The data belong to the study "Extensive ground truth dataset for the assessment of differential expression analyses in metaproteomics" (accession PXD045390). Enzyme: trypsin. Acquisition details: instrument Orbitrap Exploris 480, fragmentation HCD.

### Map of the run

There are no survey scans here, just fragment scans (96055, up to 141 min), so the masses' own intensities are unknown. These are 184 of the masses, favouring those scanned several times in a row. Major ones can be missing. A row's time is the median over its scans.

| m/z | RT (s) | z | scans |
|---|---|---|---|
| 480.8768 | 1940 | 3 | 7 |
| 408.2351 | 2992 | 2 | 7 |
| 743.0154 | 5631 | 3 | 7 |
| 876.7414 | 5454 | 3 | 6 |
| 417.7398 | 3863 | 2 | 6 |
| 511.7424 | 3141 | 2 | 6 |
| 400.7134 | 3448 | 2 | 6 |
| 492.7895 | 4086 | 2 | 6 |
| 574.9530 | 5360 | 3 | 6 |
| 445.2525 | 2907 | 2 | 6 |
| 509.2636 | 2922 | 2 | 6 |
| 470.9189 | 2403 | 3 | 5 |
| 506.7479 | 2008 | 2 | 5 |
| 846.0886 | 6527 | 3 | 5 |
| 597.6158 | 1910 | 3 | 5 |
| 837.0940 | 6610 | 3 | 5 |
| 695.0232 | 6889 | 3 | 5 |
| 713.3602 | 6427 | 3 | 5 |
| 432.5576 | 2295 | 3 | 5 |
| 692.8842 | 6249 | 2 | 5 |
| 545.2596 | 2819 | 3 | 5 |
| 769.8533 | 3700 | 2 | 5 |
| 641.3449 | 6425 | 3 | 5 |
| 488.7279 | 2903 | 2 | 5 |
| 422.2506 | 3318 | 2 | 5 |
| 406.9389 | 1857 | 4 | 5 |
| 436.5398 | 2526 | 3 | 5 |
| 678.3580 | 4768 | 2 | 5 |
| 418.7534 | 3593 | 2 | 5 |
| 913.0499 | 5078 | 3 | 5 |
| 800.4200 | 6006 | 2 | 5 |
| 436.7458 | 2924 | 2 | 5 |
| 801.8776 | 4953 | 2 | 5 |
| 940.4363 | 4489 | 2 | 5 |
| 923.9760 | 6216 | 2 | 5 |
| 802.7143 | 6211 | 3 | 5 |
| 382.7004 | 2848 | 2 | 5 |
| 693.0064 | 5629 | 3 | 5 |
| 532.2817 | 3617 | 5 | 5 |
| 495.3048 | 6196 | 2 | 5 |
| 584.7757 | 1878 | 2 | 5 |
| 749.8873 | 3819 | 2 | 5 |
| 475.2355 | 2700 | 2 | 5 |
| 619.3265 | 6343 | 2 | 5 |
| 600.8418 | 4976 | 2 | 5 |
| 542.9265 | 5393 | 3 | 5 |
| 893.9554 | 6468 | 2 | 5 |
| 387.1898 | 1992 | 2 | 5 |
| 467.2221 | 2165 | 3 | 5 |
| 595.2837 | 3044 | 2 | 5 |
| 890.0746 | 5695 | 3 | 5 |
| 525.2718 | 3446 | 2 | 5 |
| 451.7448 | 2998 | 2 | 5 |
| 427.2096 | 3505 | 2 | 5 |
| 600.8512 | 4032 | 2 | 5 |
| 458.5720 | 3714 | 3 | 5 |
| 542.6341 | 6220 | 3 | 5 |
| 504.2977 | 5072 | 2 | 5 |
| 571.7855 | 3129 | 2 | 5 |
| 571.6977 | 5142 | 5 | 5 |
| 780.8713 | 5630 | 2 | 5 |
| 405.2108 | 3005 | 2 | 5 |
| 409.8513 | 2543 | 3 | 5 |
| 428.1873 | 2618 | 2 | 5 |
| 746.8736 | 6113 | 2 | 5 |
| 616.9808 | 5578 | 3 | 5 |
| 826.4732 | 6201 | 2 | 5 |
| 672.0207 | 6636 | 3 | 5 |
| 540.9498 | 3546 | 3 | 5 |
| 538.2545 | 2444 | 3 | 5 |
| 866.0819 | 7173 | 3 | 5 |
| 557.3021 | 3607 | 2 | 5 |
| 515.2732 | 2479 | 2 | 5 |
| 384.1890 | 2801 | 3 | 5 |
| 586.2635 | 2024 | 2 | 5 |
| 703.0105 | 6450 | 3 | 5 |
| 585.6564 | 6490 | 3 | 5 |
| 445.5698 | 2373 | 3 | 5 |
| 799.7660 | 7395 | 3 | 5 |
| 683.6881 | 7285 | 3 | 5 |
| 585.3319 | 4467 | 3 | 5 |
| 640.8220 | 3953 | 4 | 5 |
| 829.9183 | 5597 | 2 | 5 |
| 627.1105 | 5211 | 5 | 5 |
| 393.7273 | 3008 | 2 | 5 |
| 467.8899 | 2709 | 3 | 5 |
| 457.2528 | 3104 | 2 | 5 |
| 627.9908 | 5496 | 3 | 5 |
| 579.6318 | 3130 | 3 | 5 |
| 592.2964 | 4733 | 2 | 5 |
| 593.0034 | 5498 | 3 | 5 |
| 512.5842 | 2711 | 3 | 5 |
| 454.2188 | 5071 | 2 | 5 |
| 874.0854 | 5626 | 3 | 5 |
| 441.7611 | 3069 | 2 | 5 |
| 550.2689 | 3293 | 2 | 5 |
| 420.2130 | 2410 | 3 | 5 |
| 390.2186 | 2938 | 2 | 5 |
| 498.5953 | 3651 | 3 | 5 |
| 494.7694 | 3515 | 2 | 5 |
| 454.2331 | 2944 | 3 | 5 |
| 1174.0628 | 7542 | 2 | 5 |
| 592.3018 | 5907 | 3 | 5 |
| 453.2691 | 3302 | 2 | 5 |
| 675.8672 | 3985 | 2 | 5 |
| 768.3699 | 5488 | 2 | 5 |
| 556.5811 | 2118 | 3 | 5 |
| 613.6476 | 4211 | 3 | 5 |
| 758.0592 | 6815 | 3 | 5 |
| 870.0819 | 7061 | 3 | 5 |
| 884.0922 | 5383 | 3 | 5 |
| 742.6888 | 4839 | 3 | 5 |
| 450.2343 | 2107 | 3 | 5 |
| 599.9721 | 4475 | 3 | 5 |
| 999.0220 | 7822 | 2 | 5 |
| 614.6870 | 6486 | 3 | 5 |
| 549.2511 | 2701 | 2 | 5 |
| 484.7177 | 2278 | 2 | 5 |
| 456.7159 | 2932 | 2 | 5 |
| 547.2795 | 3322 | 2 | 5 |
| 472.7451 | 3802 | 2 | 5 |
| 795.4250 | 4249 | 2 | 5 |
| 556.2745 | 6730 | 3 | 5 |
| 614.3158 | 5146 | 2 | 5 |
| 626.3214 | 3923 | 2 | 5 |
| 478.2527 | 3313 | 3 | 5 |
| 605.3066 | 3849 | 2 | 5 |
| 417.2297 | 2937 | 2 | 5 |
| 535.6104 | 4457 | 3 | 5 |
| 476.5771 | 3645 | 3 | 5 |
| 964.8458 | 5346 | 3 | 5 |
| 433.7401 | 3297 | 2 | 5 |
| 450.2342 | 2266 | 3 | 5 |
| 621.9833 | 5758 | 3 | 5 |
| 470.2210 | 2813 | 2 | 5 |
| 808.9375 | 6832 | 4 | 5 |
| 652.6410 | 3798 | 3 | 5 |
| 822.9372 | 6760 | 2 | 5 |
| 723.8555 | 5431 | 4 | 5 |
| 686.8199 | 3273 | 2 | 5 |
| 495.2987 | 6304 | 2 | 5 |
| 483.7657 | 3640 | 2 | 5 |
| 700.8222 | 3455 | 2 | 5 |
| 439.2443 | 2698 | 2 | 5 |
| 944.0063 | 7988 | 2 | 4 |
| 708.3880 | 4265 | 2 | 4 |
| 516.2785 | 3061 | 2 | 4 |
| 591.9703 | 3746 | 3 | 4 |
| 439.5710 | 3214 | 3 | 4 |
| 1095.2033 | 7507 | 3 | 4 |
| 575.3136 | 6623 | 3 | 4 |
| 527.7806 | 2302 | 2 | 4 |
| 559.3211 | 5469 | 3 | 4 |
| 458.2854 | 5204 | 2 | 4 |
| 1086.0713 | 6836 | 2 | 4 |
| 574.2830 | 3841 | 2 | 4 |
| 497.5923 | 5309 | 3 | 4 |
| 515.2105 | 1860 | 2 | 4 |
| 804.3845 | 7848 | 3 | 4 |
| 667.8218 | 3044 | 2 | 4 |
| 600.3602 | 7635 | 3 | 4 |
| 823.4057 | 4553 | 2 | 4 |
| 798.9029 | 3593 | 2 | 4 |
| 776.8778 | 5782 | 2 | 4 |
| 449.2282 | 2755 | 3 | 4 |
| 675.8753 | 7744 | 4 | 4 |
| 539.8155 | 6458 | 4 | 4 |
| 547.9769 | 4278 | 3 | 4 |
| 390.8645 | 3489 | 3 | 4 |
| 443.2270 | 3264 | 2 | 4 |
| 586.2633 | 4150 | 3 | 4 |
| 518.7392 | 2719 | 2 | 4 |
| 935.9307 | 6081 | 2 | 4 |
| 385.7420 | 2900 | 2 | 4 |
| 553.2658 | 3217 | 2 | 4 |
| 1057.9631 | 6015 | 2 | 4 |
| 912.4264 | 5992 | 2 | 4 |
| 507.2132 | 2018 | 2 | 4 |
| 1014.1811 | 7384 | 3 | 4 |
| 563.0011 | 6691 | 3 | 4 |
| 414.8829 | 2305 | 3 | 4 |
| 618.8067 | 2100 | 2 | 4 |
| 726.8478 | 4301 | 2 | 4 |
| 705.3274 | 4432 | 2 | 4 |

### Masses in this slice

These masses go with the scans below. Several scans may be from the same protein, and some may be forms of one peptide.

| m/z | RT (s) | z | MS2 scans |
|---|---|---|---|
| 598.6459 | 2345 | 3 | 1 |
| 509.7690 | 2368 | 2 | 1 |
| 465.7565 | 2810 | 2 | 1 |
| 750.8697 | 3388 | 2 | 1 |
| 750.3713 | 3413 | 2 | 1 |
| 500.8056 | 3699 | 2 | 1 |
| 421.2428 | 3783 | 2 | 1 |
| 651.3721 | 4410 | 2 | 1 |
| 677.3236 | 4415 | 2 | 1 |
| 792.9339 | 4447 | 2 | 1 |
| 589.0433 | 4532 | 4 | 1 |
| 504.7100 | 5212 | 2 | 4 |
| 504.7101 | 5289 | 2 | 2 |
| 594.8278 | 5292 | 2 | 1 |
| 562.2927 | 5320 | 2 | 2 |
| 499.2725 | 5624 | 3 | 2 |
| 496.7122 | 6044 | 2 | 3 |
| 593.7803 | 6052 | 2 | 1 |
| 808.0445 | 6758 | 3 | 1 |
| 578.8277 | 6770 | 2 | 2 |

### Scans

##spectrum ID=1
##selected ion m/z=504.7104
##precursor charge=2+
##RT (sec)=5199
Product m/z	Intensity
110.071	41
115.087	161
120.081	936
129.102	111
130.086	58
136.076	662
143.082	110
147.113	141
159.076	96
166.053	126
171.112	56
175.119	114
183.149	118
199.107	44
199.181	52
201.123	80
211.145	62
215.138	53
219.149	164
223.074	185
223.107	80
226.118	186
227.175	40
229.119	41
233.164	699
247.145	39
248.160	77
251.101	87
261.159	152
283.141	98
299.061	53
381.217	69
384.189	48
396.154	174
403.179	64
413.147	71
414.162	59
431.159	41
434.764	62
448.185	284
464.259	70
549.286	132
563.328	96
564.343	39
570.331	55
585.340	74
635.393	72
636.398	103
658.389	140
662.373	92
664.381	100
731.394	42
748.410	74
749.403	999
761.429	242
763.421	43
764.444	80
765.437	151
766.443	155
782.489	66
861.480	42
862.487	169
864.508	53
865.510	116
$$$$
Possible identities:
1. YSYFPQGM(ox) [almost certain, 99%]
Assignments: immonium F 120.081; immonium Y 136.076; y2-64 159.076; y1 166.053; y2 223.074; a2 223.107; b2 251.101; int PQG 283.141; y4-64 384.189; b3-18 396.154; b3 414.162; y4-17 431.159; y4 448.185
Apparently also in the isolation window: FLSLSDVTK (2+, m/z 505.28): y1 147.113; y2 248.160; b2 261.159; y5 549.286; y6 662.373; y7 749.403; y8 862.487

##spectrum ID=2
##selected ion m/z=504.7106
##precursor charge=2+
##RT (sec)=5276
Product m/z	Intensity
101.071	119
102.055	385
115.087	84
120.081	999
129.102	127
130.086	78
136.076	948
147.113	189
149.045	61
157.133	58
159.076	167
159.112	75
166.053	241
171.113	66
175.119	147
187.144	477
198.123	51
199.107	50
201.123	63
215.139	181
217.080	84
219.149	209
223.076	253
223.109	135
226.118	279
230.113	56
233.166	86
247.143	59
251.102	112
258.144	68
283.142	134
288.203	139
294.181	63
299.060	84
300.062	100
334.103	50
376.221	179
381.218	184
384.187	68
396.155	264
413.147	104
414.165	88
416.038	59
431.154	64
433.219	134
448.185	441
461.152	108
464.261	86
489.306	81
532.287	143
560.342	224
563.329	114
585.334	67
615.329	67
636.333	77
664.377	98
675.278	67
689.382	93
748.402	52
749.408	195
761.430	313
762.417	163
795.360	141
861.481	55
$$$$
Same precursor as scan 1. Shared peaks include that scan's b2, b3, y1, y2 and y4.
Possible identities:
1. YSYFPQGM(ox) [almost certain, 99%]
Assignments: immonium Q 101.071; y1-64 102.055; immonium F 120.081; immonium Y 136.076; y2-64 159.076; y1 166.053; y2 223.076; a2 223.109; b2 251.102; int PQG 283.142; y3-17 334.103; y4-64 384.187; b3-18 396.155; b3 414.165; y4-17 431.154; y4 448.185
Apparently also in the isolation window: TLTDEDFEALTQK (3+, m/z 504.25): y1 147.113; b2 215.139; y3 376.221; y4 489.306; y5 560.342; b6 675.278; y6 689.382

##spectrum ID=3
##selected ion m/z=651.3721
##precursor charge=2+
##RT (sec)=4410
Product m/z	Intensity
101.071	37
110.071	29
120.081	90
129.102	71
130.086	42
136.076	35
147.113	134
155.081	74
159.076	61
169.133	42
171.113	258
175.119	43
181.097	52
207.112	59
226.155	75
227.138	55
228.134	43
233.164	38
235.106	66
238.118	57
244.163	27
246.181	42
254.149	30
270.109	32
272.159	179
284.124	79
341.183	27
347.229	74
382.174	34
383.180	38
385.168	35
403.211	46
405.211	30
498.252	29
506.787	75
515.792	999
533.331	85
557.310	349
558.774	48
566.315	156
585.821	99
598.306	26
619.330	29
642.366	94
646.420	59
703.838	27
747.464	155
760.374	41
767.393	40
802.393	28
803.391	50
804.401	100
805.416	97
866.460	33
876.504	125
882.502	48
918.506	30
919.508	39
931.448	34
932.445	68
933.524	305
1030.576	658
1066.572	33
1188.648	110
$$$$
Possible identities:
1. IGTPGETLSVTVK [almost certain, 99%]
Assignments: y1-18 129.102; y1-17 130.086; y1 147.113; int PG 155.081; int GT 159.076; b2 171.113; a3 244.163; y2 246.181; b3-18 254.149; b3 272.159; int PGE 284.124; y3 347.229; int PGETL 498.252; y10-18^2 506.787; y10^2 515.792; y5 533.331; y11-18^2 557.310; y11^2 566.315; y12-18^2 585.821; p-18^2 642.366; y7 747.464; y8 876.504; y9 933.524; y10 1030.576; y12 1188.648

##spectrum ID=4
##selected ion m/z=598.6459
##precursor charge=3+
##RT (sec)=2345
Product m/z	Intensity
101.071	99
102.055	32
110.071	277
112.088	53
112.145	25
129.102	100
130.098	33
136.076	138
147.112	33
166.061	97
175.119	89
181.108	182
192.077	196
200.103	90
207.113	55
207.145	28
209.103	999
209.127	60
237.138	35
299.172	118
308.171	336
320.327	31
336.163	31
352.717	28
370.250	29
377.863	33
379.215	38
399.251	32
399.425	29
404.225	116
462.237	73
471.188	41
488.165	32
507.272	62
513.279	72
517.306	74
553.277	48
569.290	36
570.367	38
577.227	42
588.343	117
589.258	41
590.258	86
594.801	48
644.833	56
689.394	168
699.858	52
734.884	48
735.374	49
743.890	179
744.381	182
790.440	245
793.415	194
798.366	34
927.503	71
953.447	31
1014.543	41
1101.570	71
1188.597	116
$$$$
Possible identities:
1. AHVAQVSSSHTTALGTAR [almost certain, 99%]
Assignments: immonium Q 101.071; immonium H 110.071; immonium R-17 112.088; y1 175.119; a2 181.108; int AQ 200.103; b2 209.103; int VAQ 299.172; b3 308.171; b4 379.215; y4 404.225; b5 507.272; y5 517.306; b11^2 553.277; y6 588.343; y12^2 594.801; y7 689.394; y14-17^2 699.858; y15-18^2 734.884; y15-17^2 735.374; y15^2 743.890; y8 790.440; y16^2 793.415; y9 927.503; y10 1014.543; y11 1101.570; y12 1188.597

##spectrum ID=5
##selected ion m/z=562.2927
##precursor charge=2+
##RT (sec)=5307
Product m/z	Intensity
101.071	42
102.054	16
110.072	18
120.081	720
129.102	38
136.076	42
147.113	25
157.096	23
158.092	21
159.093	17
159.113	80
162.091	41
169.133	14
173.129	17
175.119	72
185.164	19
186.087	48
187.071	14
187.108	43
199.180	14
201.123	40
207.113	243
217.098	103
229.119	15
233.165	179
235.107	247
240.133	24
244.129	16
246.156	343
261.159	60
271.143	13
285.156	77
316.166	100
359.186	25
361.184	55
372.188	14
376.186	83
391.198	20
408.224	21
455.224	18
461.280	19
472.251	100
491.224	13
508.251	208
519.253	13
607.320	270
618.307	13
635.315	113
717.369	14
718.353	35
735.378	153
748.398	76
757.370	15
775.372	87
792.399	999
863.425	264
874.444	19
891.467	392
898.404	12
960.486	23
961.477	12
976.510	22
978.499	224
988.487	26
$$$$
Possible identities:
1. FLDIYPAER [almost certain, 99%]
Assignments: immonium E 102.054; immonium F 120.081; immonium Y 136.076; y1-17 158.092; y1 175.119; a2 233.165; b2 261.159; b3 376.186; y4-17 455.224; y4 472.251; y5 635.315; y6 748.398; y7 863.425; y8 976.510
Apparently also in the isolation window: FSVGQVFDAR (2+, m/z 563.29): b2 235.107; y2 246.156; y3 361.184; b4 391.198; y4 508.251; b5 519.253; y5 607.320; y6 735.378; y7 792.399; y8 891.467; y9 978.499

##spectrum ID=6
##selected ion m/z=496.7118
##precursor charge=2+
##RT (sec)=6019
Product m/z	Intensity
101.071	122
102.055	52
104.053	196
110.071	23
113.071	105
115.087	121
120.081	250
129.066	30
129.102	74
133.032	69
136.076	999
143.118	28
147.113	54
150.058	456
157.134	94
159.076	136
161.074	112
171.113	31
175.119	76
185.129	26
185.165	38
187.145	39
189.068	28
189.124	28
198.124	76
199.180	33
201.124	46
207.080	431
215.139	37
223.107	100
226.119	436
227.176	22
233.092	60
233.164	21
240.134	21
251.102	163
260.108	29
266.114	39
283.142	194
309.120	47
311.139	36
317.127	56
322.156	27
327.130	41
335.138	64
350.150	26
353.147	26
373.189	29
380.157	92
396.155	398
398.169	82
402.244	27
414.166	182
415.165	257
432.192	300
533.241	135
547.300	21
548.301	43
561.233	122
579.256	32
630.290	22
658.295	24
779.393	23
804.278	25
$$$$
Against scan 1, this peptide measures about 16.00 Da lighter. Shared peaks include that scan's b2 and b3. Moved by the same mass: that scan's y1 to 150.058, y2 to 207.080, y4 to 432.192.
Possible identities:
1. YSYFPQGM [almost certain, 99%]
Assignments: immonium Q 101.071; immonium M 104.053; immonium F 120.081; immonium Y 136.076; y1 150.058; y2-18 189.068; int PQ-28 198.124; y2 207.080; a2 223.107; int PQ 226.119; b2-18 233.092; b2 251.102; int PQG 283.142; int YF 311.139; y3-18 317.127; y3 335.138; int FPQ 373.189; b3-18 396.155; int SYF 398.169; b3 414.166; y4-17 415.165; y4 432.192; a4 533.241; b4 561.233; y5 579.256

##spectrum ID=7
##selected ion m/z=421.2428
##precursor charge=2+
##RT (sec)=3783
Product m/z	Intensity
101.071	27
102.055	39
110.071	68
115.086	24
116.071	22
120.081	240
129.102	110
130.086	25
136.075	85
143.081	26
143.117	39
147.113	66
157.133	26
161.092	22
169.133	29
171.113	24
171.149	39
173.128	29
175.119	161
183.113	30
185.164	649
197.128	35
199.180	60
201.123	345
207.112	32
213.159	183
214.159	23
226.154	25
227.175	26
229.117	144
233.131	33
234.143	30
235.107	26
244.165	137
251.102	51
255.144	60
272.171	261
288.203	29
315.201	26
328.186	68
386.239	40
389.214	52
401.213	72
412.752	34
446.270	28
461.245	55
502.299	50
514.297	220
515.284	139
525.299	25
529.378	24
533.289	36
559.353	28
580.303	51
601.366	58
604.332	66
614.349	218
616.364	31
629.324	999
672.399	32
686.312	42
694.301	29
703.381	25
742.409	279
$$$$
Possible identities:
1. VLDLEPR [almost certain, 99%]
Assignments: immonium E 102.055; y1 175.119; a2 185.164; int LD-28 201.123; b2 213.159; int LD 229.117; y2-17 255.144; y2 272.171; b3 328.186; y3 401.213; y4 514.297; y5 629.324; y6 742.409

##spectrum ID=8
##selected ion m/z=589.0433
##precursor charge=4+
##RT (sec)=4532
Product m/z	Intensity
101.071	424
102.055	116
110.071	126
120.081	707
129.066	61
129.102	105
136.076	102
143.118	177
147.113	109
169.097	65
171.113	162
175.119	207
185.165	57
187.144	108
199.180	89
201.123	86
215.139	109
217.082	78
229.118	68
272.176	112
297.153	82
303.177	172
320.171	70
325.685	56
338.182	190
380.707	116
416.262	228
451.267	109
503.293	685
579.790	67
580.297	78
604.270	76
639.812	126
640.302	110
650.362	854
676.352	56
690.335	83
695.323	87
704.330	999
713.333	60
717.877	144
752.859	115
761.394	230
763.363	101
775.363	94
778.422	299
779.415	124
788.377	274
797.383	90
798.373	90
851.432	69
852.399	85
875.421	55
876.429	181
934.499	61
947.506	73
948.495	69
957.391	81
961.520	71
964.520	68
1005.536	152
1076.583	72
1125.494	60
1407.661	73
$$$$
Possible identities:
1. ISHLTEYRYDEPAQFSLQR [almost certain, 99%]
Assignments: immonium Q 101.071; immonium E 102.055; immonium H 110.071; immonium F 120.081; immonium Y 136.076; int PA 169.097; y1 175.119; int LT-28 187.144; b2 201.123; int LT 215.139; y2 303.177; b3-18 320.171; y5^2 325.685; b3 338.182; y6-18^2 380.707; y3 416.262; b4 451.267; y4 503.293; b10^2 639.812; y5 650.362; b11-18^2 695.323; b11^2 704.330; b12^2 752.859; y6-17 761.394; y6 778.422; b13^2 788.377; b14^2 852.399; b11 1407.661

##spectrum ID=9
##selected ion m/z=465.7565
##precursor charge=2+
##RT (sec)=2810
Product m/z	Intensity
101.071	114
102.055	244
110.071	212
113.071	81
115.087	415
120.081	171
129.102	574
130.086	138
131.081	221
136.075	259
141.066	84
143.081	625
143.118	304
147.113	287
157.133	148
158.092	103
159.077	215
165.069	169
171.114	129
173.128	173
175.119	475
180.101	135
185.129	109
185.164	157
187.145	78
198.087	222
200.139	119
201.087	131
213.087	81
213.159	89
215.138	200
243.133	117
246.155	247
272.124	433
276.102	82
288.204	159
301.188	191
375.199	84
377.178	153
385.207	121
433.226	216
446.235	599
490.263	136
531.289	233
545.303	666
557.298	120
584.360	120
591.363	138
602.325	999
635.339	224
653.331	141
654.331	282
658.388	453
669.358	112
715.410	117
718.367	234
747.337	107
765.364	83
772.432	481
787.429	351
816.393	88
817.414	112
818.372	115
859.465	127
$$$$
Possible identities:
1. ASGIANEIR [almost certain, 98%]
Assignments: immonium E 102.055; a2 131.081; b2-18 141.066; y1-17 158.092; b2 159.077; y1 175.119; b3-18 198.087; y2 288.204; y4 531.289; y5 602.325; y6 715.410; y7 772.432; y8 859.465

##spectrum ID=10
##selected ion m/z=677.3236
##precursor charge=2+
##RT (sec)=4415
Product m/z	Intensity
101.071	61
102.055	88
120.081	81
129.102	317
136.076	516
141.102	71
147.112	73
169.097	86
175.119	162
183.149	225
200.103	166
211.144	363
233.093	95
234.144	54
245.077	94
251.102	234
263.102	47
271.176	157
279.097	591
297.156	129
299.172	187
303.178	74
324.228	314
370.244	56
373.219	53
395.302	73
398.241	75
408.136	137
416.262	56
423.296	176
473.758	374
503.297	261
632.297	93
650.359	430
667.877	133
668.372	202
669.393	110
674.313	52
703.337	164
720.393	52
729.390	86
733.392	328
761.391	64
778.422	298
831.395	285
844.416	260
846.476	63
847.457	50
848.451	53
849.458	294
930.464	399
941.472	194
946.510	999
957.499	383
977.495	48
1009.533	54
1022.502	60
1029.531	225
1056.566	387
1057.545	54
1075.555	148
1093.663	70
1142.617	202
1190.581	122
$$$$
Compared with scan 8, this peptide measures about 999.51 Da lighter. Recurring here: that scan's y1, y2, y3, y4, y5 and y6.
Possible identities:
1. YDEPAQFSLQR [almost certain, 99%]
Assignments: immonium Q 101.071; immonium E 102.055; immonium F 120.081; immonium Y 136.076; int PA-28 141.102; int PA 169.097; y1 175.119; int DE 245.077; a2 251.102; b2 279.097; int PAQ 297.156; y2 303.178; b3 408.136; y3 416.262; y8^2 473.758; y4 503.297; y5 650.359; y6-17 761.391; y6 778.422; y7 849.458; y8 946.510; y9-18 1057.545; y9 1075.555; y10 1190.581
Apparently also in the isolation window: AAGVVIDDAAVTPR (2+, m/z 677.87): b3 200.103; b4 299.172; y3 373.219; b5 398.241; y7 729.390; y8 844.416; y9 957.499; y10 1056.566

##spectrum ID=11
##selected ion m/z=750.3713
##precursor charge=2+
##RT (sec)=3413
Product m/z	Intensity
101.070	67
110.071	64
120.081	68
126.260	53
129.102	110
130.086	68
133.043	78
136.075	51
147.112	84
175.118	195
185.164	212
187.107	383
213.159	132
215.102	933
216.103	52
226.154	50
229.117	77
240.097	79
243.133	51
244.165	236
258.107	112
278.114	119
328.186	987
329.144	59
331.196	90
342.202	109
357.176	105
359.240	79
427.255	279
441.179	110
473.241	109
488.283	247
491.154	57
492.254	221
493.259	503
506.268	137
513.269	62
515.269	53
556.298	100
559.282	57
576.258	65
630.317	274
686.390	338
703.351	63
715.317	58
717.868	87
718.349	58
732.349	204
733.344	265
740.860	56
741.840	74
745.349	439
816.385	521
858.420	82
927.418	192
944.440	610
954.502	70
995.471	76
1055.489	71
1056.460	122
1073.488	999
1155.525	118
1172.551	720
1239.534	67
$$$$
Possible identities:
1. DVIVEQADANNSPK [almost certain, 99%]
Assignments: immonium Q 101.070; y1-18 129.102; y1-17 130.086; y1 147.112; int VI-28 185.164; a2 187.107; int VI 213.159; b2 215.102; b2 iso1 216.103; y2-18 226.154; int VE 229.117; int EQ-18 240.097; y2 244.165; int EQ 258.107; b3 328.186; int EQA 329.144; y3 331.196; int IVE 342.202; int VEQ 357.176; b4 427.255; b5 556.298; y5 559.282; y6 630.317; y7 745.349; y8 816.385; y9-17 927.418; y9 944.440; b10 1055.489; y10-17 1056.460; y10 1073.488; y11-17 1155.525; y11 1172.551; b12-17 1239.534

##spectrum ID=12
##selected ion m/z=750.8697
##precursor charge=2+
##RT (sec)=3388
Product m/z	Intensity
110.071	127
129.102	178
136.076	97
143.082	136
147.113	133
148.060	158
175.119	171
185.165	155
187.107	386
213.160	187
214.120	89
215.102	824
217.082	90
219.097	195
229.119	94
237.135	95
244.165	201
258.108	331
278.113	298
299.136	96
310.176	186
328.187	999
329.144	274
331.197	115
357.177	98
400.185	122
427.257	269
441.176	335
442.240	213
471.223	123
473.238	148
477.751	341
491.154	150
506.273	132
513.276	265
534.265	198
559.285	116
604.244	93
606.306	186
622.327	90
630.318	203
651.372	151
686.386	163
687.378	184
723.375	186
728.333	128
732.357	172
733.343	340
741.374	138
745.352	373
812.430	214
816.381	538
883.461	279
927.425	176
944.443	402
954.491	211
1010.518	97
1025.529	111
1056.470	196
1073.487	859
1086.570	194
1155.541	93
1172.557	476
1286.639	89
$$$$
Possible identities:
1. DVIVEQADANNSPK at M+1 [almost certain, 99%]
Assignments: y1-18 129.102; y1 147.113; int VI-28 185.165; a2 187.107; int VI 213.160; b2 215.102; int VE 229.119; y2 244.165; int EQ 258.108; int NSP 299.136; b3-18 310.176; b3 328.187; int EQA 329.144; y3 331.197; int VEQ 357.177; y8-17^2 400.185; b4 427.257; y5 559.285; y6 630.318; y7-17 728.333; p-18^2 741.374; y7 745.352; y8 816.381; y9-17 927.425; y9 944.443; y10-17 1056.470; y10 1073.487; y11-17 1155.541; y11 1172.557

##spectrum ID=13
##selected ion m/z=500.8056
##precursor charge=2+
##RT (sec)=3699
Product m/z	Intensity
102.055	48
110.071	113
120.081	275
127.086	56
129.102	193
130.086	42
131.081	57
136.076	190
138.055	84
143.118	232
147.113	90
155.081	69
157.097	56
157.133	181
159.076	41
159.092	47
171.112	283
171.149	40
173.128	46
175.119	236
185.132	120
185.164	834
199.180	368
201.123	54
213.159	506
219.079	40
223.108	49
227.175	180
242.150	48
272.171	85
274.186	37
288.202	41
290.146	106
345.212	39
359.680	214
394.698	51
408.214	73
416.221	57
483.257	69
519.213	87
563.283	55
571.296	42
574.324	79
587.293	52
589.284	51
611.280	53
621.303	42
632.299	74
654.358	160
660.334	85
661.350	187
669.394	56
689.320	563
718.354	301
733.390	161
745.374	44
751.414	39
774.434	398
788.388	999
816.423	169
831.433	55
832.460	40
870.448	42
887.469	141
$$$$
Possible identities:
1. IILSAVQEK [more likely than not, 70%]
Assignments: immonium E 102.055; y1-18 129.102; y1-17 130.086; y1 147.113; a2 199.180; b2 227.175; y5 574.324; y6 661.350; y7 774.434
Apparently also in the isolation window: IVVGLNDDR (2+, m/z 500.77): y1 175.119; b2 213.159; y2 290.146; y4 519.213; y5 632.299; y6 689.320; y7 788.388

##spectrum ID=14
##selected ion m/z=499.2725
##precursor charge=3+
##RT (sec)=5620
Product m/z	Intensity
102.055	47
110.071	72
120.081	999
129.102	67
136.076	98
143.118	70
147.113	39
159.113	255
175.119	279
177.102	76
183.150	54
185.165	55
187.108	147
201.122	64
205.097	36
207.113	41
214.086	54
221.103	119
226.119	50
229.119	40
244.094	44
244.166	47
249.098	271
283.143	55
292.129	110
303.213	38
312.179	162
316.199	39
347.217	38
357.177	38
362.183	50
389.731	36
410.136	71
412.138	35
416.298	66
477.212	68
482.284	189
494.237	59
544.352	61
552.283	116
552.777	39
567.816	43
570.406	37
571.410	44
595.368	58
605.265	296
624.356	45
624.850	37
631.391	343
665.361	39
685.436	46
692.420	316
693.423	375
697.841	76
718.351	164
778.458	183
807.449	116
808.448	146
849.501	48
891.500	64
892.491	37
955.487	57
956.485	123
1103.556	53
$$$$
Possible identities:
1. (pyro)-QHLDQLFSQLKR [about even, 50%]
2. (pyro)-QHIDQLFSQLKR [about even, 50%]
The I/L forms fit the peaks equally well.
Assignments, taking the likeliest candidate: immonium H 110.071; immonium F 120.081; y1 175.119; int LD-28 201.122; a2 221.103; int LD 229.119; int DQ 244.094; b2 249.098; y2 303.213; y5^2 316.199; int LDQ 357.177; b3 362.183; y6^2 389.731; y3 416.298; b4 477.212; int HLDQ 494.237; y4 544.352; y9^2 567.816; b5 605.265; y10^2 624.356; y5 631.391; b6 718.351; y6 778.458
Apparently also in the isolation window: VSGFFM(ox)DPLGIHR (3+, m/z 497.92): b2 187.108; y2 312.179; y4 482.284; y5 595.368; y6 692.420; y7 807.449

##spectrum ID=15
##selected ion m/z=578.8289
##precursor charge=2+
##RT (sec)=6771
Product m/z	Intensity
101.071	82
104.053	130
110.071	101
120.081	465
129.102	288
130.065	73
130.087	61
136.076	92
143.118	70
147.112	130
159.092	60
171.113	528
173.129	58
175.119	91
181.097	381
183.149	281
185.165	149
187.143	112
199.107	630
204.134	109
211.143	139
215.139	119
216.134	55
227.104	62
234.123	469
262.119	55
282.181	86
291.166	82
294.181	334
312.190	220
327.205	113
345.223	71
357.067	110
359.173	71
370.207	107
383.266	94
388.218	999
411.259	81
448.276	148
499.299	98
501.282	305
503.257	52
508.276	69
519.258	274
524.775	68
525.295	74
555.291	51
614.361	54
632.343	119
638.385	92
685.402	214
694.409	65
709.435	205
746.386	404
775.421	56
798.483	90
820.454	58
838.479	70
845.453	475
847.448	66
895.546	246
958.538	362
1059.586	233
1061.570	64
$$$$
Possible identities:
1. PLVTNAPFAAR [almost certain, 99%]
Assignments: immonium F 120.081; y1 175.119; a2 183.149; b2 211.143; a4 383.266; b4 411.259; b5-17 508.276; b5 525.295; y6 632.343; y7 746.386; y8 847.448; y10 1059.586

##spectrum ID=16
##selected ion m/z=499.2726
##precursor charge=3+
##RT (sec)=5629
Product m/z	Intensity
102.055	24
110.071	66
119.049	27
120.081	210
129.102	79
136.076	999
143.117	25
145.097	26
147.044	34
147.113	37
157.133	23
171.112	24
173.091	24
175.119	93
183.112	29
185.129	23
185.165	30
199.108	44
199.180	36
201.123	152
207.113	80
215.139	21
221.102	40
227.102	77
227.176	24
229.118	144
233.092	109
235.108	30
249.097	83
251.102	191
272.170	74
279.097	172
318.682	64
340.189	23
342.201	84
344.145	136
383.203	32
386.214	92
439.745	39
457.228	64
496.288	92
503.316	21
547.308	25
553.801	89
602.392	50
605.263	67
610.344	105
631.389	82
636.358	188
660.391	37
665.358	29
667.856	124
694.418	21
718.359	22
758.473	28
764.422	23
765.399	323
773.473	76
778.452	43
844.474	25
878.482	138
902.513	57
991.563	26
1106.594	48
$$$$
Possible identities:
1. (pyro)-QHLDQLFSQLKR [about even, 45%]
2. (pyro)-QHIDQLFSQLKR [about even, 45%]
The I/L forms fit the peaks equally well.
Assignments, taking the likeliest candidate: immonium H 110.071; immonium F 120.081; y1 175.119; a2 221.102; b2 249.097; b5 605.263; y5 631.389; b6 718.359; y6 778.452

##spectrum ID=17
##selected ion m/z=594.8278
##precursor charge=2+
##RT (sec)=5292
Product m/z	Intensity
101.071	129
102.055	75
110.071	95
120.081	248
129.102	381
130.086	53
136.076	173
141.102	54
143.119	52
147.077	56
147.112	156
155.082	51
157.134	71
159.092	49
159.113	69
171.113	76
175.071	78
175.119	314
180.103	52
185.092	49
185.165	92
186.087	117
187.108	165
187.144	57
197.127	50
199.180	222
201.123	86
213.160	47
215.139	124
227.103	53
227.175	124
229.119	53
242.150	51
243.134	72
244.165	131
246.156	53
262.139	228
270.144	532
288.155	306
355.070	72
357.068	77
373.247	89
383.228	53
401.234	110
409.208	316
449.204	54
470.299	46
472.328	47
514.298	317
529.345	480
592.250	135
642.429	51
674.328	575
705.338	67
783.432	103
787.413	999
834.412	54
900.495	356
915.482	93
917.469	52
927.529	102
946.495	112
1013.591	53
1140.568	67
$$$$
Possible identities:
1. SSLILC(cam)PLER at M+1 [almost certain, 99%]
Assignments: immonium E 102.055; a2 147.077; b2 175.071; y1 175.119; int LI-28 199.180; int SL 201.123; int LE-28 215.139; int LI 227.175; int LE 243.134; b3-18 270.144; b3 288.155; a4 373.247; b4-18 383.228; b4 401.234; y4 514.298; y5 674.328; y6 787.413; y7 900.495

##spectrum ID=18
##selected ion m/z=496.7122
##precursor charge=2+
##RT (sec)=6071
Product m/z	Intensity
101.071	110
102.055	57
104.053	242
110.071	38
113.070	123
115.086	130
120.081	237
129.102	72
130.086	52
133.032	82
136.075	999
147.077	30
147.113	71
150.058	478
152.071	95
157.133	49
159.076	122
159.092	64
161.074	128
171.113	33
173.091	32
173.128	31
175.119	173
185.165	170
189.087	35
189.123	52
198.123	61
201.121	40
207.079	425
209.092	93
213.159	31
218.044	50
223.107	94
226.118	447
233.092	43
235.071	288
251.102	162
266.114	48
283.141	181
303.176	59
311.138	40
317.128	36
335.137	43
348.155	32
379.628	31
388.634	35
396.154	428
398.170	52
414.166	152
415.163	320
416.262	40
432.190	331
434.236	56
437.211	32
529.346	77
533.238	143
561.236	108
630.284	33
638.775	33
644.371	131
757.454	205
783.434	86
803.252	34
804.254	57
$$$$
The same precursor as scan 6. Shared peaks include that scan's b2, b3, b4, y1, y2, y3 and y4.
Possible identities:
1. YSYFPQGM [almost certain, 99%]
Assignments: immonium Q 101.071; immonium M 104.053; immonium F 120.081; immonium Y 136.075; y1 150.058; int PQ-28 198.123; y2 207.079; a2 223.107; int PQ 226.118; b2-18 233.092; b2 251.102; int PQG 283.141; int YF 311.138; y3-18 317.128; y3 335.137; b3-18 396.154; int SYF 398.170; b3 414.166; y4-17 415.163; y4 432.190; a4 533.238; b4 561.236

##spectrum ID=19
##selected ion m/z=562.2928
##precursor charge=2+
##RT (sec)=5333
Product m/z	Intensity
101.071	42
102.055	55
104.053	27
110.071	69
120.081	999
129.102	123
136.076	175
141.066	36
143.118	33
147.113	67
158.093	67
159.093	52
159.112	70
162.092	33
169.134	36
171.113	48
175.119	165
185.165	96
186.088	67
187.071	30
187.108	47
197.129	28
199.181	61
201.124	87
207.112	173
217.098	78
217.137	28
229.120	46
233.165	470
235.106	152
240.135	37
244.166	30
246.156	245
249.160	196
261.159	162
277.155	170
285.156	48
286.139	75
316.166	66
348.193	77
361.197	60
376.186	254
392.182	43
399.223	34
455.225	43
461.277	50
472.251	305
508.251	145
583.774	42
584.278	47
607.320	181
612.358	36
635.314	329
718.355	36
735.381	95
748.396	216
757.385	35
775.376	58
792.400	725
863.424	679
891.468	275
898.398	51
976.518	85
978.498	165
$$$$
Same precursor as scan 5 and at about the same time. Recurring here: that scan's b2, b3, y1, y4, y5, y6 and y7.
Possible identities:
1. FLDIYPAER [almost certain, 99%]
Assignments: immonium E 102.055; immonium F 120.081; immonium Y 136.076; y1-17 158.093; y1 175.119; int LD-28 201.124; int LD 229.120; a2 233.165; int IY-28 249.160; b2 261.159; int IY 277.155; a3 348.193; b3 376.186; int DIY 392.182; y4-17 455.225; y4 472.251; y5 635.314; y6 748.396; y7 863.424
Apparently also in the isolation window: FSVGQVFDAR (2+, m/z 563.29): b2 235.106; y2 246.156; y4 508.251; y5 607.320; y6 735.381; y7 792.400; y8 891.468; y9 978.498

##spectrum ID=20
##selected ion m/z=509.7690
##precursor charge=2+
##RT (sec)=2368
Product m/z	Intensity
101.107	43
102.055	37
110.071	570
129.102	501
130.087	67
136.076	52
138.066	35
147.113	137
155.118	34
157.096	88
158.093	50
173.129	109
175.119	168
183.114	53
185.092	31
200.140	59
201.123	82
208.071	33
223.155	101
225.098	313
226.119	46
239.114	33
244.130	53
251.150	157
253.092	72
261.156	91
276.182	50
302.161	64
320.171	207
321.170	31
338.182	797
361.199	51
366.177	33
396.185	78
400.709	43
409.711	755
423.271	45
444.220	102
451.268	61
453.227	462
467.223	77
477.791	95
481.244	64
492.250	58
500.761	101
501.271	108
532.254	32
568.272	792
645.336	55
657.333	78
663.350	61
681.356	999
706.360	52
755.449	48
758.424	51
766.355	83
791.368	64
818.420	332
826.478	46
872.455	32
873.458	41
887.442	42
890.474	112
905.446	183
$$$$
Relative to scan 8, the neutral mass is about 1334.62 Da lighter. Recurring here: scan 8's b2, b3, b4 and y1.
Possible identities:
1. ISHLTEYR [almost certain, 99%]
Assignments: immonium E 102.055; immonium H 110.071; immonium Y 136.076; y1-17 158.093; a2 173.129; y1 175.119; b2-18 183.114; b2 201.123; int HL-28 223.155; int SH 225.098; int HL 251.150; b3-18 320.171; b3 338.182; y6-18^2 400.709; y6^2 409.711; a4 423.271; y7-18^2 444.220; b4 451.268; y7^2 453.227; y3 467.223; p-18^2 500.761; y4 568.272; b6-18 663.350; b6 681.356; y6 818.420; y7-18 887.442; y7 905.446
Apparently also in the isolation window: KALNM(ox)AINK (2+, m/z 509.79): y1 147.113; b2 200.140; y2 261.156; b6 645.336; y6 706.360; b7 758.424; y8 890.474

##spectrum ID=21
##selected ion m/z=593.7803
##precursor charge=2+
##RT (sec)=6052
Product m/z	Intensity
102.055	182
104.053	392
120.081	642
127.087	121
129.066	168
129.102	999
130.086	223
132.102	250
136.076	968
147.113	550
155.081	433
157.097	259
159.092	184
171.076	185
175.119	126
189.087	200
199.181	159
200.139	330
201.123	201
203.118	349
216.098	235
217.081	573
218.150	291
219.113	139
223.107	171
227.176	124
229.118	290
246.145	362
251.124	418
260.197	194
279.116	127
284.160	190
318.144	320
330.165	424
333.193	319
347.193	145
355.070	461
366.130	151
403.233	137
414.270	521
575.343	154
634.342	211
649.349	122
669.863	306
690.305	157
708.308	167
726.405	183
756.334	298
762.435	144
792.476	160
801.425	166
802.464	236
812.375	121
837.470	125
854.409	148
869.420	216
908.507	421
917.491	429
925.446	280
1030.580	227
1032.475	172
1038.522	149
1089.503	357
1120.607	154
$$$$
Possible identities:
1. PGYIMYEWK [almost certain, 99%]
Assignments: immonium E 102.055; immonium M 104.053; a2 127.087; y1-18 129.102; y1-17 130.086; immonium Y 136.076; y1 147.113; b2 155.081; immonium W 159.092; b3 318.144; y2 333.193; y5 756.334; y6 869.420; y7 1032.475; y8 1089.503

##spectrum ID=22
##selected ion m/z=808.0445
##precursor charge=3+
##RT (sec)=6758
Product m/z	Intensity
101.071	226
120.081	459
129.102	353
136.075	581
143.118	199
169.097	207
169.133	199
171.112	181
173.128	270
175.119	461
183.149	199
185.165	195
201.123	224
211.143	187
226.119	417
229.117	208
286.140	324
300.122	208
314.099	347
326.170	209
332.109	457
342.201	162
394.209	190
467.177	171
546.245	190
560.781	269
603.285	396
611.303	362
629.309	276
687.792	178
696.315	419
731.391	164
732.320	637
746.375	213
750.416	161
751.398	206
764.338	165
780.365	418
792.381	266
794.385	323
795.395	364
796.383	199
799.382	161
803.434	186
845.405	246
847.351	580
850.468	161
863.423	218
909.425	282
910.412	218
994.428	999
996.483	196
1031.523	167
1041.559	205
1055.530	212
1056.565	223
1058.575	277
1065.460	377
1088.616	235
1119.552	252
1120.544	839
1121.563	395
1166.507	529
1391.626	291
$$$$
Possible identities:
1. DGLETLYAPAPQTAFDEGQAGDR [almost certain, 99%]
Assignments: immonium Q 101.071; immonium F 120.081; immonium Y 136.075; int GL-28 143.118; int AP 169.097; int GL 171.112; y1 175.119; int PQ 226.119; b3 286.140; int PAPQ 394.209; y6 603.285; b6-18 611.303; b6 629.309; y13-17^2 687.792; y13^2 696.315; y7 732.320; y15^2 780.365; b7 792.381; b8-18 845.405; y8 847.351; b8 863.423; y9 994.428; b10 1031.523; y10 1065.460; y11 1166.507; y13 1391.626

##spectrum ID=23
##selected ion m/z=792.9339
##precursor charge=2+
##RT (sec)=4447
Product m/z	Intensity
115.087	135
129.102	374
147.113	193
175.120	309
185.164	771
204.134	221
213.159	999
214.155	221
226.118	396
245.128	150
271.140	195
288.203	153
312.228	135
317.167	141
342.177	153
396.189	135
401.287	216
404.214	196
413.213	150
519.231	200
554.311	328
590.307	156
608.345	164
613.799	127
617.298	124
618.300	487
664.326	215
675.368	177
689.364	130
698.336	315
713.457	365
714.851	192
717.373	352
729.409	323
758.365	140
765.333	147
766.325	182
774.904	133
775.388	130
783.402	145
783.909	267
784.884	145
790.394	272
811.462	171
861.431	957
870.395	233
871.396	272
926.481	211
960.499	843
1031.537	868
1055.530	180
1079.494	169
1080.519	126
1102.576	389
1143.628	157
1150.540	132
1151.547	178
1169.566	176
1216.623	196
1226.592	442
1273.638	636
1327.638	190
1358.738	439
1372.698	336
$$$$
Possible identities:
1. VIVGNAAVADATVADAK [almost certain, 99%]
Assignments: y1-18 129.102; y1 147.113; a2 185.164; b2 213.159; int VGN 271.140; b3 312.228; int VGNA 342.177; y4 404.214; b7-17 608.345; y7 675.368; y8 790.394; y9 861.431; y10 960.499; y11 1031.537; y12 1102.576; y13 1216.623; y14 1273.638; y15 1372.698

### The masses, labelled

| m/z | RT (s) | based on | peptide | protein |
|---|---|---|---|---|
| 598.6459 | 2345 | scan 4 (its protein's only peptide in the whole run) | AHVAQVSSSHTTALGTAR | Uncharacterized protein (A0A2Z4YET7) (rests on one peptide) |
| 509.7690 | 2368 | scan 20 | ISHLTEYR | Transglutaminase-like domain-containing protein (Q1MD78) |
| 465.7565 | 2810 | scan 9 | ASGIANEIR | Conserved hypothetical exported TPR repeat protein (Q1MBZ6) |
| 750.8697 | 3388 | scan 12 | DVIVEQADANNSPK at M+1 | Conserved hypothetical exported TPR repeat protein (Q1MBZ6) |
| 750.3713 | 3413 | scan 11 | DVIVEQADANNSPK | Conserved hypothetical exported TPR repeat protein (Q1MBZ6) |
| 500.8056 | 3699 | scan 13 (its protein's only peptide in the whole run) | IILSAVQEK (uncertain) | rhaR, if the peptide is right (rests on one peptide) |
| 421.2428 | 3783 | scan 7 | VLDLEPR | Conserved hypothetical exported TPR repeat protein (Q1MBZ6) |
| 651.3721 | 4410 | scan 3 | IGTPGETLSVTVK | Transglutaminase-like domain-containing protein (Q1MD78) |
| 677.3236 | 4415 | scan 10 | YDEPAQFSLQR | Transglutaminase-like domain-containing protein (Q1MD78) |
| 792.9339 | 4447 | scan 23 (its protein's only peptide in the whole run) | VIVGNAAVADATVADAK | pilQ (rests on one peptide) |
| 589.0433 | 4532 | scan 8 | ISHLTEYRYDEPAQFSLQR | Transglutaminase-like domain-containing protein (Q1MD78) |
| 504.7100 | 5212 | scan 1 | YSYFPQGM(ox) | BraC |
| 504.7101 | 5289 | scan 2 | YSYFPQGM(ox) | BraC |
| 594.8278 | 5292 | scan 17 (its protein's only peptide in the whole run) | SSLILC(cam)PLER at M+1 | rhaR (rests on one peptide) |
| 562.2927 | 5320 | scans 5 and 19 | FLDIYPAER | Conserved hypothetical exported TPR repeat protein (Q1MBZ6) |
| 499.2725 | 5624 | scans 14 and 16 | (pyro)-QHLDQLFSQLKR (I or L uncertain) | Conserved hypothetical exported TPR repeat protein (Q1MBZ6) |
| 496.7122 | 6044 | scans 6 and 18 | YSYFPQGM | BraC |
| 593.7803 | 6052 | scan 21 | PGYIMYEWK | BraC |
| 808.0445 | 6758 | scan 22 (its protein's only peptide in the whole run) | DGLETLYAPAPQTAFDEGQAGDR | DUF1491 family protein (Q1MJH6) (rests on one peptide) |
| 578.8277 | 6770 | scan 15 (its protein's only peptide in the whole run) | PLVTNAPFAAR | Sugar ABC transporter permease (A0A179BCI3) (rests on one peptide) |

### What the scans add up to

- Scans 1, 2, 6, 18 and 21: 2 peptides of Solute-binding component of a broad range amino acid ABC transporter (BraC, Q1MCU5, Rhizobium johnstonii). These scans cover residues 351-359 and 366-373 of its 373 residues.
- Scans 3, 8, 10 and 20: 4 peptides of Transglutaminase-like domain-containing protein (RL3610, Q1MD78, Rhizobium johnstonii). These scans cover residues 5-23 and 249-261 of its 274 residues.
- Scans 5, 7, 9, 11, 12, 14, 16 and 19: 5 peptides of Conserved hypothetical exported TPR repeat protein (RL4046, Q1MBZ6, Rhizobium johnstonii). These scans cover residues 55-80, 87-95, 166-172 and 200-208 of its 226 residues.